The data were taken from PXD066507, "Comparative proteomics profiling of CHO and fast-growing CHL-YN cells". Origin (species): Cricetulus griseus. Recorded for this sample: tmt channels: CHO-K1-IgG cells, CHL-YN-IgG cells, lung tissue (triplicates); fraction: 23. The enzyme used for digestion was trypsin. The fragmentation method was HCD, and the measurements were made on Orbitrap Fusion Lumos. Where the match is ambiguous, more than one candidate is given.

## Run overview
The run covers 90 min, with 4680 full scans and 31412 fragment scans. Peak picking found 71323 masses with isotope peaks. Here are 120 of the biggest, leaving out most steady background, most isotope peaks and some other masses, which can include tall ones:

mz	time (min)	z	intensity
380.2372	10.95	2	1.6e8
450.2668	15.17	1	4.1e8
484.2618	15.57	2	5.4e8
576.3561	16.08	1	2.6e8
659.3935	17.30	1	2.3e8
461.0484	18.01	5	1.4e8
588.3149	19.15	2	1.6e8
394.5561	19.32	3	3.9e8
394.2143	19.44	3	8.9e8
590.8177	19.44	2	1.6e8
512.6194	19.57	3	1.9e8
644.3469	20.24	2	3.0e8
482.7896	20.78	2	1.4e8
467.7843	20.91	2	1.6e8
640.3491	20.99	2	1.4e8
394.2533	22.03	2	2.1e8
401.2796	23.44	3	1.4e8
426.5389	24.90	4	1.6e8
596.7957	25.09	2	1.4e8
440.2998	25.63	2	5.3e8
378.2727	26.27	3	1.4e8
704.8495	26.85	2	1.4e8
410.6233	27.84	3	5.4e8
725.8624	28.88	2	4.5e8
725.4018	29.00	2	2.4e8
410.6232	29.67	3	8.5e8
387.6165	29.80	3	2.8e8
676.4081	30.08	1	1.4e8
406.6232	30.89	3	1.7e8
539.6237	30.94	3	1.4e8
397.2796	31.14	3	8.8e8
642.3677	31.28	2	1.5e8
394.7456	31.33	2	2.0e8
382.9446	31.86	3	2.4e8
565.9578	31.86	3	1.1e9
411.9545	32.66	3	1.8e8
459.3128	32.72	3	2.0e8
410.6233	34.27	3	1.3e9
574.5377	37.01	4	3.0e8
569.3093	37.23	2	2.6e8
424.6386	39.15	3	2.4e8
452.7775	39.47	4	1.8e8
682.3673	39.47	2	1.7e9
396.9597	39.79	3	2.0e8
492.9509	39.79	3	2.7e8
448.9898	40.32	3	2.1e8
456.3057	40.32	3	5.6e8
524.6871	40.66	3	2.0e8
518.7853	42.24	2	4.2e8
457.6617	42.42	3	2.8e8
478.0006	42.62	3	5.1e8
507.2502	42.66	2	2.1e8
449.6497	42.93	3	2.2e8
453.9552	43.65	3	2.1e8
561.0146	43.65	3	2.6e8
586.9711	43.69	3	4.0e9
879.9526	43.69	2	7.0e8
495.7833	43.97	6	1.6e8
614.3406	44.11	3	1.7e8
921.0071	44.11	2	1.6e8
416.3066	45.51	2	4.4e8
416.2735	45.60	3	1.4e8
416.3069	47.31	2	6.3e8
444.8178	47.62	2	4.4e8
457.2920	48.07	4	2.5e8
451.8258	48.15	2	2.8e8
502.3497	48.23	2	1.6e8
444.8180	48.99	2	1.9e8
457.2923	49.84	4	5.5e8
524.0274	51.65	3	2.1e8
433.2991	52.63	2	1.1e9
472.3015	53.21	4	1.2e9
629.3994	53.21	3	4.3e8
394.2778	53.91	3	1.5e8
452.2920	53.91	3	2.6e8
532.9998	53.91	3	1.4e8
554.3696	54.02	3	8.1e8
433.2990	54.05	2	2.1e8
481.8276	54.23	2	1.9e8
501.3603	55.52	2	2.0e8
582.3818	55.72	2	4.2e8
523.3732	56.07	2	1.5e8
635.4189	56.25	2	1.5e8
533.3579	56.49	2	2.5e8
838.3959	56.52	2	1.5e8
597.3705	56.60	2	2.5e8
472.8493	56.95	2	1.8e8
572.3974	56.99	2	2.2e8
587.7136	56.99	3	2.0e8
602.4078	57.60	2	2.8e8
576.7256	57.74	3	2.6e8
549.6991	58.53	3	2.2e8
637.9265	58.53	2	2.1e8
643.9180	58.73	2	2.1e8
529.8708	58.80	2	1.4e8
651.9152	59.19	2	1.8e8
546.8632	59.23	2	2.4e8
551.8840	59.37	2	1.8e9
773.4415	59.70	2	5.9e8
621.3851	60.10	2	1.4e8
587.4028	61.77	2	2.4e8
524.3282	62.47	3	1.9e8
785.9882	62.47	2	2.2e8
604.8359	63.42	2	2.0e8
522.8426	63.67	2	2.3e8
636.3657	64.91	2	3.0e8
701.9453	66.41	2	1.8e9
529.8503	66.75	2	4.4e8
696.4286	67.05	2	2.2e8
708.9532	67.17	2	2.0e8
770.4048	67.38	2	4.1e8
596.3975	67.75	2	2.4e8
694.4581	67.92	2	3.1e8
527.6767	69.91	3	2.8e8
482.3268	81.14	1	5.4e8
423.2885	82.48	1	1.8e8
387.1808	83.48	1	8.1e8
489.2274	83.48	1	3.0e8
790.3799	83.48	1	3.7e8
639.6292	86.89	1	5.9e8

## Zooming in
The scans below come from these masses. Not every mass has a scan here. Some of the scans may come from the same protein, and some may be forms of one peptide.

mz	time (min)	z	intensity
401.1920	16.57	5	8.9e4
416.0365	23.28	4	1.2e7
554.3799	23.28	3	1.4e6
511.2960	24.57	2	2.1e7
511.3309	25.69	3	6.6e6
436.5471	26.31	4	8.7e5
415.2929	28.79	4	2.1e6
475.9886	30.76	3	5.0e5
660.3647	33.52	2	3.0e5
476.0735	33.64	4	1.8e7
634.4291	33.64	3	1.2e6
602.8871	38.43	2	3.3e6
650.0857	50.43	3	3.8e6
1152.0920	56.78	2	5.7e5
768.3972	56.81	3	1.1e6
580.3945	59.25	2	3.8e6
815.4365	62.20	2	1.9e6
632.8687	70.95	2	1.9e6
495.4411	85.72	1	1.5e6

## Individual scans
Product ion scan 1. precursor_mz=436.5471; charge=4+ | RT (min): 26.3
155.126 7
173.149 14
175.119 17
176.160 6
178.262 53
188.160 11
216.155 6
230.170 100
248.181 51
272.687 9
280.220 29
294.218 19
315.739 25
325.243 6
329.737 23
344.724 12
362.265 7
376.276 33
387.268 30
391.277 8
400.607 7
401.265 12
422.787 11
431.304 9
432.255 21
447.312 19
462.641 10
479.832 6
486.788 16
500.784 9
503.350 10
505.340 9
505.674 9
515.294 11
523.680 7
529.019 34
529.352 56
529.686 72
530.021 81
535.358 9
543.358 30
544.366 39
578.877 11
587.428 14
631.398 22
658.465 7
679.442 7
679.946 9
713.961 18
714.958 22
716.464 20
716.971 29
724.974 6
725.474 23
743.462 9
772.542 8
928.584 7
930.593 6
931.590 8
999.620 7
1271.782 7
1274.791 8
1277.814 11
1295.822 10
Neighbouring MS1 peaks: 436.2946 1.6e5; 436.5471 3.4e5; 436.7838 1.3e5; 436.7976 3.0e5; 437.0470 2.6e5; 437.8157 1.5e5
Leading candidate: [TMT6plex]-K[TMT6plex]APK[TMT6plex]SPAK[TMT6plex]
Estimated confidence: 99%
Annotation: [(230.170, "tag ion"), (544.366, "y3"), (376.276, "y1"), (543.358, "y6^2"), (329.737, "b2^2"), (631.398, "y4"), (447.312, "y2"), (294.218, "b1^2"), (587.428, "b1"), (578.877, "y7^2"), (272.687, "y3^2"), (658.465, "b2"), (400.607, "b5^3")]

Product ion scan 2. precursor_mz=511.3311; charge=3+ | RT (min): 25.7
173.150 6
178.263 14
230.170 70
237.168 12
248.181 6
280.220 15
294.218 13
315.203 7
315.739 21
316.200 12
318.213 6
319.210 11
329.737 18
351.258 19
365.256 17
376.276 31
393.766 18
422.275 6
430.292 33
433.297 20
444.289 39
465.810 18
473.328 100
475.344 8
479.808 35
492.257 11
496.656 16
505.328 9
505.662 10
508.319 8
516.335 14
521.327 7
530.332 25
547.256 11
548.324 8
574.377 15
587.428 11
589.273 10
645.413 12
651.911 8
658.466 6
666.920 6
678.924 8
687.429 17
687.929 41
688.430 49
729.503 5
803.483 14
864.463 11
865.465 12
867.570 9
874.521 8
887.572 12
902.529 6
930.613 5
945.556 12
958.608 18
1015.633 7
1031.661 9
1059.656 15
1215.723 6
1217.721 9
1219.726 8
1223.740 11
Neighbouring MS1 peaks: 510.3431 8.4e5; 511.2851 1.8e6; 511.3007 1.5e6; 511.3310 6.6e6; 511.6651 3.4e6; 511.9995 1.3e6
Leading candidate: [TMT6plex]-K[TMT6plex]AAGTATPK[TMT6plex]
Estimated confidence: 99%
Annotation: [(473.328, "y2"), (230.170, "tag ion"), (444.289, "b5^2"), (479.808, "b6^2"), (376.276, "y1"), (530.332, "b7^2"), (329.737, "b2^2"), (393.766, "b4^2"), (958.608, "b6"), (365.256, "b3^2"), (574.377, "y3"), (1059.656, "b7"), (803.483, "y6"), (294.218, "b1^2"), (645.413, "y4"), (237.168, "y2^2"), (887.572, "b5"), (945.556, "y8"), (587.428, "b1"), (505.662, "prec-H2O^3 isotope"), (505.328, "prec-H2O^3"), (1031.661, "a7"), (874.521, "y7"), (521.327, "b7-H2O^2"), (658.466, "b2"), (729.503, "b3"), (930.613, "a6")]

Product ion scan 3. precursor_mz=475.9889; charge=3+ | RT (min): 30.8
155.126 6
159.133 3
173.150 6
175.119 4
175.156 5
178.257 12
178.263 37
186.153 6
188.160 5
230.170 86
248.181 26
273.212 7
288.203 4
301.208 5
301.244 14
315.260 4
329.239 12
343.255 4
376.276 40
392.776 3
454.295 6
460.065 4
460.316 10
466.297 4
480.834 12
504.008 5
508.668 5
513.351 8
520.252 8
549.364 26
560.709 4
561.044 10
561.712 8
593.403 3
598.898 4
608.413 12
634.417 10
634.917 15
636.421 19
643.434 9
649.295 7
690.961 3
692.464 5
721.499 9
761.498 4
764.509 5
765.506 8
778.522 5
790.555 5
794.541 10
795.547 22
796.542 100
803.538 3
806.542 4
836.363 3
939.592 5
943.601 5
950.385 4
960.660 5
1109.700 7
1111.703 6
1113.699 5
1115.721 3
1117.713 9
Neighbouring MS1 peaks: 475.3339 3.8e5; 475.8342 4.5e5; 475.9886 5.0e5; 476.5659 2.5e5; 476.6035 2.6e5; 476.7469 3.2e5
Leading candidate: [TMT6plex]-VHGIGK[TMT6plex]K[TMT6plex]
Estimated confidence: 90%
Annotation: [(230.170, "tag ion"), (376.276, "y1"), (549.364, "y6^2"), (301.244, "a1"), (480.834, "y5^2"), (329.239, "b1"), (960.660, "y5"), (790.555, "y3"), (466.297, "b2")]

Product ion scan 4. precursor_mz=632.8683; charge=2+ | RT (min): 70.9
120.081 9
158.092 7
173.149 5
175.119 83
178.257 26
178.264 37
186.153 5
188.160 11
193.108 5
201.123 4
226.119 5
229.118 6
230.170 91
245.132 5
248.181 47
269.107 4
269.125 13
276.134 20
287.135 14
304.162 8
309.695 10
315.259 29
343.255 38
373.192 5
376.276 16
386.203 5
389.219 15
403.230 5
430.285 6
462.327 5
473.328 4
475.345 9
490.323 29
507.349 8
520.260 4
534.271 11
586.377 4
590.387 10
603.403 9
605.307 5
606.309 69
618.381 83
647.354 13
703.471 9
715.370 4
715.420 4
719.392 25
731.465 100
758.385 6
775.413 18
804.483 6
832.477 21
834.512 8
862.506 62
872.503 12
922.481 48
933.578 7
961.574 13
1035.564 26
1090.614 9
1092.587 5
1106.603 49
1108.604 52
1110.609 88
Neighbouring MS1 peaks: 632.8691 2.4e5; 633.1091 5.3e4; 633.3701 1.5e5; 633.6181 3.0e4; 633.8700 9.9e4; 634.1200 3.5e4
Leading candidate: [TMT6plex]-LFQLMVER
Estimated confidence: 99%
Annotation: [(731.465, "b4"), (230.170, "tag ion"), (175.119, "y1"), (618.381, "b3"), (862.506, "b5"), (922.481, "y7"), (343.255, "b1"), (490.323, "b2"), (315.259, "a1"), (276.134, "internal-FQ"), (775.413, "y6"), (389.219, "internal-FQL"), (287.135, "y2-NH3"), (647.354, "y5"), (961.574, "b6"), (534.271, "y4"), (590.387, "a3"), (703.471, "a4"), (120.081, "immonium F"), (1090.614, "b7"), (304.162, "y2"), (834.512, "a5"), (158.092, "y1-NH3"), (933.578, "a6"), (229.118, "internal-VE"), (758.385, "y6-NH3"), (403.230, "y3"), (245.132, "internal-LM"), (373.192, "internal-QLM"), (386.203, "y3-NH3"), (462.327, "a2"), (520.260, "internal-FQLM"), (201.123, "internal-VE-CO")]

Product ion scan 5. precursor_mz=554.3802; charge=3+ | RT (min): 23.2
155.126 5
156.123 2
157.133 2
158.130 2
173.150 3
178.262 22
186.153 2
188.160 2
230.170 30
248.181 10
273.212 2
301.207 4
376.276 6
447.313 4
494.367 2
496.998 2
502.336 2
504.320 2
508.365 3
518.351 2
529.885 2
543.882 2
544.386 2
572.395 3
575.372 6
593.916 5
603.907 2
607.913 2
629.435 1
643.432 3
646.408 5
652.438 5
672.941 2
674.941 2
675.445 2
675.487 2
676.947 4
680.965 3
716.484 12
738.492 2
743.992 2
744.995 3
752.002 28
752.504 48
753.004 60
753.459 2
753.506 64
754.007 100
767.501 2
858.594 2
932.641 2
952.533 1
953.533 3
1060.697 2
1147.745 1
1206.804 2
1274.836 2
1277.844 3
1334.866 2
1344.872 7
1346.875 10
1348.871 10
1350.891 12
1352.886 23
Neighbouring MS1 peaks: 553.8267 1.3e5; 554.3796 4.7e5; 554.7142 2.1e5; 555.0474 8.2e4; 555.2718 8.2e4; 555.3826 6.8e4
Leading candidate: [TMT6plex]-AK[TMT6plex]K[TMT6plex]AGAAK[TMT6plex]
Estimated confidence: 90%
Annotation: [(230.170, "tag ion"), (575.372, "y4"), (376.276, "y1"), (646.408, "y5"), (447.313, "y2"), (301.207, "b1"), (643.432, "b7^2"), (680.965, "y7^2"), (508.365, "b3^2"), (572.395, "b5^2"), (502.336, "y6^2"), (273.212, "a1"), (607.913, "b6^2"), (518.351, "y3"), (544.386, "b4^2 isotope"), (543.882, "b4^2")]

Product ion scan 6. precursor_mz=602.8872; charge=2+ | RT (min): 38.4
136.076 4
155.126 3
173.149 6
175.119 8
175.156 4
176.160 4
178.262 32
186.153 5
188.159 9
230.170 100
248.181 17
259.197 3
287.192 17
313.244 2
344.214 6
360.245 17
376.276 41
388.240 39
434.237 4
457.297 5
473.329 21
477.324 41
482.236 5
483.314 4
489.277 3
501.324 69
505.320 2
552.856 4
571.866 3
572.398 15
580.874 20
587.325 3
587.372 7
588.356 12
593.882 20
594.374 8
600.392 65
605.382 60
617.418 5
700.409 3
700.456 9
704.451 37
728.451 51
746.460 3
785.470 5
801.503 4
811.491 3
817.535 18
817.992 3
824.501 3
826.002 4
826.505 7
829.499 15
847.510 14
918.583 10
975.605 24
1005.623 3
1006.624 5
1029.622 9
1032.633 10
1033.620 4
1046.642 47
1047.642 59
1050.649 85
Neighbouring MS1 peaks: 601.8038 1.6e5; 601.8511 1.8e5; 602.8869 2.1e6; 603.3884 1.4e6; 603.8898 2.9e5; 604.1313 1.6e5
Leading candidate: [TMT6plex]-GTLVQTK[TMT6plex]
Estimated confidence: 99%
Annotation: [(230.170, "tag ion"), (501.324, "b3"), (600.392, "b4"), (605.382, "y3"), (728.451, "b5"), (376.276, "y1"), (477.324, "y2"), (388.240, "b2"), (704.451, "y4"), (473.329, "a3"), (593.882, "prec-H2O^2"), (817.535, "y5"), (360.245, "a2"), (287.192, "b1"), (829.499, "b6"), (572.398, "a4"), (588.356, "y3-NH3"), (918.583, "y6"), (700.456, "a5"), (594.374, "prec-NH3^2"), (587.372, "y3-H2O"), (344.214, "y4-NH3^2"), (801.503, "a6"), (483.314, "b3-H2O"), (259.197, "a1"), (811.491, "b6-H2O")]

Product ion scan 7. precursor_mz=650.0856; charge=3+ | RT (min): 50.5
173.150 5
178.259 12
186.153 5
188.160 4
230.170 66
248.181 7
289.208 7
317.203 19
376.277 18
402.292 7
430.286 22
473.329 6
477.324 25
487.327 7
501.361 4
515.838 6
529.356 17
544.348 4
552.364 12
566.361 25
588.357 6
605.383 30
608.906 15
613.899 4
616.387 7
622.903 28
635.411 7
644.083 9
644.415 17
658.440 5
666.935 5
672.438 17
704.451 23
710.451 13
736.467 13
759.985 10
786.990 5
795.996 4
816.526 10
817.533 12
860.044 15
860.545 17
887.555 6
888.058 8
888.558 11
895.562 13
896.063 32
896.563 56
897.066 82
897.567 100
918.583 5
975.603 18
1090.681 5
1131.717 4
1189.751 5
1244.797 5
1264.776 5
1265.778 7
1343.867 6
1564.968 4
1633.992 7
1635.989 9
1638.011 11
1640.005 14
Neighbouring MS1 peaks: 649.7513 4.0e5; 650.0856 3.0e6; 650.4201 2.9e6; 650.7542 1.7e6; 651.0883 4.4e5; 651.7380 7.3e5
Compared with scan 6, the neutral mass is about 743.48 Da heavier. Shared peaks include scan 6's y1, y2, y3, y4, y5 and y6. Moved by the same mass: that scan's b2 to 1131.717 (b7 here), b3 to 1244.797 (b8 here), b4 to 1343.867 (b9 here).
Leading candidate: [TMT6plex]-SLVSK[TMT6plex]GTLVQTK[TMT6plex]
Estimated confidence: 99%
Annotation: [(230.170, "tag ion"), (605.383, "y3"), (622.903, "b8^2"), (566.361, "b7^2"), (477.324, "y2"), (704.451, "y4"), (430.286, "b2"), (317.203, "b1"), (376.277, "y1"), (975.603, "y7"), (672.438, "b9^2"), (644.415, "prec-NH3^3"), (529.356, "b3"), (736.467, "b10^2"), (710.451, "y9^2"), (817.533, "y5"), (816.526, "y11^2"), (759.985, "y10^2"), (644.083, "prec-H2O^3"), (402.292, "a2"), (616.387, "b4"), (487.327, "b5^2"), (289.208, "a1"), (588.357, "y3-NH3"), (515.838, "b6^2"), (1343.867, "b9"), (918.583, "y6"), (666.935, "y8^2"), (1244.797, "b8"), (786.990, "b11^2"), (613.899, "b8-H2O^2"), (1131.717, "b7"), (501.361, "a3")]

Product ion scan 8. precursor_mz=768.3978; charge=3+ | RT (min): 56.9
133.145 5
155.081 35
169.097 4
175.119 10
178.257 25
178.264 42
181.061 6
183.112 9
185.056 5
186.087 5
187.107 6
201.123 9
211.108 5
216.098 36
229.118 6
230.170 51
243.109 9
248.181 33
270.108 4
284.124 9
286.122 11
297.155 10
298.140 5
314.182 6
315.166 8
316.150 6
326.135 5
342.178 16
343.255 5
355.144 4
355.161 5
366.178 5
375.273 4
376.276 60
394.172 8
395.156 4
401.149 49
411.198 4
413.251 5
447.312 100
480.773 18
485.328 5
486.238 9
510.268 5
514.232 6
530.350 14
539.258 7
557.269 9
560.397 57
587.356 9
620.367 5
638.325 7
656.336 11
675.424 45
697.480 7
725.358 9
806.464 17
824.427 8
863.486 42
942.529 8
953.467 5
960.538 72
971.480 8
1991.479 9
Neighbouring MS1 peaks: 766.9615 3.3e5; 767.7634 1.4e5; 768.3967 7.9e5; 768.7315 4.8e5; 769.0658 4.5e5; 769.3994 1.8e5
Leading candidate: SQVGGQVSVEVDSAPGMDLAK[TMT6plex]
Estimated confidence: 99%
Annotation: [(447.312, "y2"), (960.538, "y7"), (376.276, "y1"), (560.397, "y3"), (230.170, "tag ion"), (401.149, "internal-PGMD"), (675.424, "y4"), (863.486, "y6"), (216.098, "b2"), (155.081, "internal-PG"), (480.773, "y7^2"), (806.464, "y5"), (342.178, "internal-QVGG"), (656.336, "b7"), (286.122, "internal-PGM"), (297.155, "b3-H2O"), (243.109, "internal-GGQ"), (725.358, "b8-H2O"), (557.269, "b6"), (201.123, "internal-VE-CO"), (824.427, "y14^2"), (942.529, "y7-H2O"), (315.166, "b3"), (971.480, "b10"), (539.258, "b6-H2O"), (638.325, "b7-H2O"), (316.150, "internal-SVE"), (187.107, "internal-VS"), (514.232, "internal-PGMDL"), (229.118, "internal-VE"), (355.161, "b4-NH3"), (298.140, "b3-NH3"), (953.467, "b10-H2O"), (211.108, "internal-VE-H2O"), (186.087, "internal-GQ"), (411.198, "b5-H2O"), (169.097, "internal-AP")]

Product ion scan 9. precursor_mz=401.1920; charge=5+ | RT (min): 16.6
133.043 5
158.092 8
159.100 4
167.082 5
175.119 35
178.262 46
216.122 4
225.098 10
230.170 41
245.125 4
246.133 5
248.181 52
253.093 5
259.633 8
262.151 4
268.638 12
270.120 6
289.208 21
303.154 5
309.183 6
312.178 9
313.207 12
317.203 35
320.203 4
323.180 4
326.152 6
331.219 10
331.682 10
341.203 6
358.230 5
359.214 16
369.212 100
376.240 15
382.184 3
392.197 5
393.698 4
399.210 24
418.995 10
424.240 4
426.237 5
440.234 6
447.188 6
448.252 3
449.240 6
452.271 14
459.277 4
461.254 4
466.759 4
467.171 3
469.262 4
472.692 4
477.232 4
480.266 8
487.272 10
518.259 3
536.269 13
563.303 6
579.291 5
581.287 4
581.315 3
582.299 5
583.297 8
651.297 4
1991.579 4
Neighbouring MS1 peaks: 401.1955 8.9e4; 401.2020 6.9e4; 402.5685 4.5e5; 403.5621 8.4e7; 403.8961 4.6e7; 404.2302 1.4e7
Leading candidate: no reliable match

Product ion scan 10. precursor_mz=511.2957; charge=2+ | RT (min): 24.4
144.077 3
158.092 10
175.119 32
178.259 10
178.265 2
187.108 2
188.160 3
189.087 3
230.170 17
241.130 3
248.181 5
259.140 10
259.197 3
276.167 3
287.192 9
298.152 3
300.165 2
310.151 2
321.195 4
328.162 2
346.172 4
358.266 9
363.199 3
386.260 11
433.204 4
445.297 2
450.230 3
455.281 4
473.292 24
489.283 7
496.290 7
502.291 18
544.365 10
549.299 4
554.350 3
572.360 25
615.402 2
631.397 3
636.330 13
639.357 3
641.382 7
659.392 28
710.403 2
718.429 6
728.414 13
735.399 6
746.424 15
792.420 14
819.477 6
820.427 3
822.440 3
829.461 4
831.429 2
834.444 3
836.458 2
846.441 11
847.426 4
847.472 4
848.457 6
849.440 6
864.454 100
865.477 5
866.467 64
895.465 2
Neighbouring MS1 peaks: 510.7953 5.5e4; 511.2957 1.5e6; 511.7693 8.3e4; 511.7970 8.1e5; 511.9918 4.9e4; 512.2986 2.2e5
Leading candidate: [TMT6plex]-GVSVSSTR
Estimated confidence: 99%
Annotation: [(175.119, "y1"), (659.392, "b5"), (572.360, "b4"), (473.292, "b3"), (502.291, "prec-H2O^2"), (230.170, "tag ion"), (746.424, "b6"), (728.414, "b6-H2O"), (636.330, "y6"), (386.260, "b2"), (259.140, "y2-NH3"), (158.092, "y1-NH3"), (544.365, "a4"), (358.266, "a2"), (287.192, "b1"), (641.382, "b5-H2O"), (819.477, "a7"), (718.429, "a6"), (735.399, "y7"), (346.172, "y3-NH3"), (433.204, "y4-NH3"), (455.281, "b3-H2O"), (829.461, "b7-H2O"), (847.472, "b7"), (549.299, "y5"), (276.167, "y2"), (450.230, "y4"), (631.397, "a5"), (554.350, "b4-H2O"), (363.199, "y3"), (189.087, "internal-ST"), (259.197, "a1"), (445.297, "a3"), (187.108, "internal-VS")]

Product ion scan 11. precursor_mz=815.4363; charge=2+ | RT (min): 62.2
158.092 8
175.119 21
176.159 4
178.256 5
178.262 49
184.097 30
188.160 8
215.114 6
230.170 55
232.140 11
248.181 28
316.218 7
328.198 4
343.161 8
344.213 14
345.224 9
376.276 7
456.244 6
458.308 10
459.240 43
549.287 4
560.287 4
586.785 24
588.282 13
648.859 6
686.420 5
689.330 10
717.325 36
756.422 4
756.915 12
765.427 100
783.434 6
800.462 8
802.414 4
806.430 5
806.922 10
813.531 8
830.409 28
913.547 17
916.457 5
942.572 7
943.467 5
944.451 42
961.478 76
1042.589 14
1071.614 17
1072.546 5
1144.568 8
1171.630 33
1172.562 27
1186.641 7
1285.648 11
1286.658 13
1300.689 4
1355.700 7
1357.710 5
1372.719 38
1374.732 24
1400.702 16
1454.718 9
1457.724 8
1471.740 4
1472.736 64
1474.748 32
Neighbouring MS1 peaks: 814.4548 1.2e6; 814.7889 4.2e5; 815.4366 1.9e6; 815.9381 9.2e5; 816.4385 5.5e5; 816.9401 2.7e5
Leading candidate: [TMT6plex]-NDEELNK[Succinyl]LLGR
Estimated confidence: 90%
Annotation: [(230.170, "tag ion"), (459.240, "b2"), (944.451, "b6"), (717.325, "b4"), (1171.630, "y9"), (830.409, "b5"), (1172.562, "b7"), (586.785, "b7^2"), (175.119, "y1"), (913.547, "y7"), (1042.589, "y8"), (344.213, "b1"), (588.282, "b3"), (1286.658, "y10"), (1285.648, "b8"), (232.140, "y2"), (806.922, "prec-NH3^2"), (458.308, "y4"), (689.330, "a4"), (345.224, "y3"), (158.092, "y1-NH3"), (1144.568, "a7"), (800.462, "y6"), (316.218, "a1"), (215.114, "y2-NH3"), (456.244, "internal-LNK[Succinyl]"), (783.434, "y6-NH3"), (806.430, "prec-H2O^2"), (686.420, "y5"), (916.457, "a6"), (328.198, "y3-NH3"), (802.414, "a5"), (560.287, "a3")]

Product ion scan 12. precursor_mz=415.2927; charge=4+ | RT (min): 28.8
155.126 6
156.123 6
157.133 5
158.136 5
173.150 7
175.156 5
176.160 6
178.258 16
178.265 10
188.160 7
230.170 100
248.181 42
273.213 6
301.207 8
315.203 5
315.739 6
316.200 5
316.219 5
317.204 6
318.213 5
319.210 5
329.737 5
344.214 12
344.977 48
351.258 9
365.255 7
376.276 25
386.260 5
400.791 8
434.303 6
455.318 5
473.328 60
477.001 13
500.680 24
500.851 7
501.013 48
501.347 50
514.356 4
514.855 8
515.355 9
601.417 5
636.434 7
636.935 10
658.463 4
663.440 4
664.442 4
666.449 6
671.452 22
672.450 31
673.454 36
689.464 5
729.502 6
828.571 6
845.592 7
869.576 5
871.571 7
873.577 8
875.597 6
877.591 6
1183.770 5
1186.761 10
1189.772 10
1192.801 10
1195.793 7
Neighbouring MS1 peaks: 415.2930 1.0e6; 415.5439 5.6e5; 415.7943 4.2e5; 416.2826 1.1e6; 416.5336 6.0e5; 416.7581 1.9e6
Leading candidate: [TMT6plex]-AK[TMT6plex]AVK[TMT6plex]PK[TMT6plex]
Estimated confidence: 95%
Annotation: [(230.170, "tag ion"), (473.328, "y2"), (376.276, "y1"), (301.207, "b1"), (500.851, "y5^2"), (365.255, "b3^2"), (828.571, "b4"), (273.213, "a1"), (729.502, "b3"), (329.737, "b2^2"), (455.318, "y2-H2O"), (658.463, "b2")]

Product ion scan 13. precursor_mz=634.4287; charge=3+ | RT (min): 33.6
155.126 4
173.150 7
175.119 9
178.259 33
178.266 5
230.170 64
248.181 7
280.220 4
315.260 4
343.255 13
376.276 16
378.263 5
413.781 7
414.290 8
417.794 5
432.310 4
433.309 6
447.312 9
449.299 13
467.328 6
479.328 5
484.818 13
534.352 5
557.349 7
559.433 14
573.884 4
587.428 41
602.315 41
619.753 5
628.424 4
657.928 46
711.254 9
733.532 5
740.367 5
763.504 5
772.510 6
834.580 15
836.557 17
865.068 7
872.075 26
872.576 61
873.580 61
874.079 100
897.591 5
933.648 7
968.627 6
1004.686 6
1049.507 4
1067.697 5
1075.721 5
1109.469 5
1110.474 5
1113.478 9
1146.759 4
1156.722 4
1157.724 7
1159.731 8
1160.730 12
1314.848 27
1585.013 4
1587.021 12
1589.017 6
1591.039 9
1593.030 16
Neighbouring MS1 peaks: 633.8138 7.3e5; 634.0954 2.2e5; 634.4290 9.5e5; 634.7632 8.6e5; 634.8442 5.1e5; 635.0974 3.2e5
Leading candidate: [TMT6plex]-K[TMT6plex]PAAAAVTK[TMT6plex]K[TMT6plex]
Estimated confidence: 99%
Annotation: [(230.170, "tag ion"), (657.928, "y9^2"), (587.428, "b1"), (1314.848, "y9"), (376.276, "y1"), (834.580, "y3"), (559.433, "a1"), (449.299, "b5^2"), (484.818, "b6^2"), (413.781, "b4^2"), (933.648, "y4"), (1004.686, "y5"), (968.627, "b6"), (467.328, "y4^2"), (534.352, "b7^2"), (378.263, "b3^2"), (417.794, "y3^2"), (733.532, "y2"), (1075.721, "y6"), (897.591, "b5"), (1067.697, "b7"), (763.504, "b9^2"), (573.884, "y7^2"), (1146.759, "y7"), (628.424, "prec-H2O^3")]

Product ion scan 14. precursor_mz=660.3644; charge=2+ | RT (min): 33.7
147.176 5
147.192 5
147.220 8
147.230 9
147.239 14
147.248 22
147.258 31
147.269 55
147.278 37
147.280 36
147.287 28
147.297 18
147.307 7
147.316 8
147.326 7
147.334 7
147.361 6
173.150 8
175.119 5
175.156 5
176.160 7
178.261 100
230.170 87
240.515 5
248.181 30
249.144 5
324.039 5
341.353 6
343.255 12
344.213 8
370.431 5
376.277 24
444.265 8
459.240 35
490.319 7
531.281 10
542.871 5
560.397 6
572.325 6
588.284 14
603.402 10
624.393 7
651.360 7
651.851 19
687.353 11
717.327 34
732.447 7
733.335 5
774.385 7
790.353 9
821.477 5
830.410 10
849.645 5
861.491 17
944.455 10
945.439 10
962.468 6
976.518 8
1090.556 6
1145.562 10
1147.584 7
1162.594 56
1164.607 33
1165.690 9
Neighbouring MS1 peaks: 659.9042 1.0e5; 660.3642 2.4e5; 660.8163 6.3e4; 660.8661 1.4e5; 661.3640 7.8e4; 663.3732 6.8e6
Relative to scan 11, the neutral mass is about 310.14 Da lighter. The peaks in common include that scan's b1, b2, b3, b4, b5 and b6. Shifted by that mass: that scan's y5 to 376.277 (y1 here), y6 to 490.319 (y2 here), y7 to 603.402 (y3 here), y8 to 732.447 (y4 here), y9 to 861.491 (y5 here).
Leading candidate: [TMT6plex]-NDEELNK[TMT6plex]
Estimated confidence: 99%
Annotation: [(230.170, "tag ion"), (459.240, "b2"), (717.327, "b4"), (376.277, "y1"), (651.851, "prec-NH3^2"), (861.491, "y5"), (588.284, "b3"), (830.410, "b5"), (603.402, "y3"), (944.455, "b6"), (344.213, "b1"), (976.518, "y6"), (732.447, "y4"), (490.319, "y2"), (651.360, "prec-H2O^2")]

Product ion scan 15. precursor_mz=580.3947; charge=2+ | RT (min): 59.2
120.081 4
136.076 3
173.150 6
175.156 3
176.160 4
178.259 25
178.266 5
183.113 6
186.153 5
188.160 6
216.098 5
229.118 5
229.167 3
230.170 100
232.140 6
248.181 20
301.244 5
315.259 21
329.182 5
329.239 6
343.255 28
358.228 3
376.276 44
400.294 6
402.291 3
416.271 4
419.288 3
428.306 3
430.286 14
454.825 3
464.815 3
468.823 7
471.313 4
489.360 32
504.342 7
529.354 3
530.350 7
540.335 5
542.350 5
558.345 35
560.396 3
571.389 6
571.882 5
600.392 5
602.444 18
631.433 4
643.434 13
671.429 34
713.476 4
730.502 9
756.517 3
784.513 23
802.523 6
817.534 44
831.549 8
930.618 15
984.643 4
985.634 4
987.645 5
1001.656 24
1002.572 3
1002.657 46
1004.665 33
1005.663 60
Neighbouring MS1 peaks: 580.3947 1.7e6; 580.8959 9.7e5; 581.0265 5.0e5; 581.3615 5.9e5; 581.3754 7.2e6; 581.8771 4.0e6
Leading candidate: [TMT6plex]-VSLAALK[TMT6plex]
Estimated confidence: 98%
Annotation: [(230.170, "tag ion"), (376.276, "y1"), (671.429, "b5"), (489.360, "y2"), (784.513, "b6"), (643.434, "a5"), (831.549, "y6"), (571.389, "prec-H2O^2"), (329.239, "b1"), (600.392, "b4"), (301.244, "a1"), (571.882, "prec-NH3^2"), (416.271, "b2"), (631.433, "y4"), (529.354, "b3"), (756.517, "a6"), (560.396, "y3")]

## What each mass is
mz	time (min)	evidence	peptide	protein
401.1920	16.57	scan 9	unknown	-
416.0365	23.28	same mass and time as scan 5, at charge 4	[TMT6plex]-AK[TMT6plex]K[TMT6plex]AGAAK[TMT6plex]	Histone H2A type 1 (G3HDT6)
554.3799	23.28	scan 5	[TMT6plex]-AK[TMT6plex]K[TMT6plex]AGAAK[TMT6plex]	Histone H2A type 1 (G3HDT6)
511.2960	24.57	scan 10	[TMT6plex]-GVSVSSTR	Keratin, type I cytoskeletal 19 (G3I8F7) (or a close relative)
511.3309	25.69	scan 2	[TMT6plex]-K[TMT6plex]AAGTATPK[TMT6plex]	Histone H2A type 1 (G3HDT6)
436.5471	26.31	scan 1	[TMT6plex]-K[TMT6plex]APK[TMT6plex]SPAK[TMT6plex]	Histone H2A type 1 (G3HDT6)
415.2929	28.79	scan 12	[TMT6plex]-AK[TMT6plex]AVK[TMT6plex]PK[TMT6plex]	Histone H2A type 1 (G3HDT6)
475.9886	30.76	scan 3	[TMT6plex]-VHGIGK[TMT6plex]K[TMT6plex]	Lman2
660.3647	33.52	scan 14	[TMT6plex]-NDEELNK[TMT6plex]	Histone H2A type 1 (G3HDT6)
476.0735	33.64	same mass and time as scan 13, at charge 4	[TMT6plex]-K[TMT6plex]PAAAAVTK[TMT6plex]K[TMT6plex]	a variant or close relative of Histone H2A type 1 (G3HDT6)
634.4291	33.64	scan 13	[TMT6plex]-K[TMT6plex]PAAAAVTK[TMT6plex]K[TMT6plex]	a variant or close relative of Histone H2A type 1 (G3HDT6)
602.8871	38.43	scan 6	[TMT6plex]-GTLVQTK[TMT6plex]	Histone H2A type 1 (G3HDT6)
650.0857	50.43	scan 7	[TMT6plex]-SLVSK[TMT6plex]GTLVQTK[TMT6plex]	Histone H2A type 1 (G3HDT6)
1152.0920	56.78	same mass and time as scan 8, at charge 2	SQVGGQVSVEVDSAPGMDLAK[TMT6plex]	Keratin, type I cytoskeletal 19 (G3I8F7) (or a close relative)
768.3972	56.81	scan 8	SQVGGQVSVEVDSAPGMDLAK[TMT6plex]	Keratin, type I cytoskeletal 19 (G3I8F7) (or a close relative)
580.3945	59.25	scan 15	[TMT6plex]-VSLAALK[TMT6plex]	Histone H2A type 1 (G3HDT6)
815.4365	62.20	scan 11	[TMT6plex]-NDEELNK[Succinyl]LLGR	Histone H2A type 1 (G3HDT6)
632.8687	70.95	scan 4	[TMT6plex]-LFQLMVER	Lman2
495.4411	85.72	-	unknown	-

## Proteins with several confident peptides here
- Scans 1, 2, 5, 6, 7, 11, 12, 13, 14 and 15: 10 peptides of Histone H2A type 1 (I79_008702, G3HDT6) or of its close relatives.
- Scans 3 and 4: 2 peptides of Lectin, mannose-binding 2 (Lman2, G3H177). These scans cover residues 120-126 and 273-280 of its 356 residues.
- Scans 8 and 10: 2 peptides of Keratin, type I cytoskeletal 19 (LOC100759756, G3I8F7). These scans cover residues 44-51 and 230-250 of its 403 residues.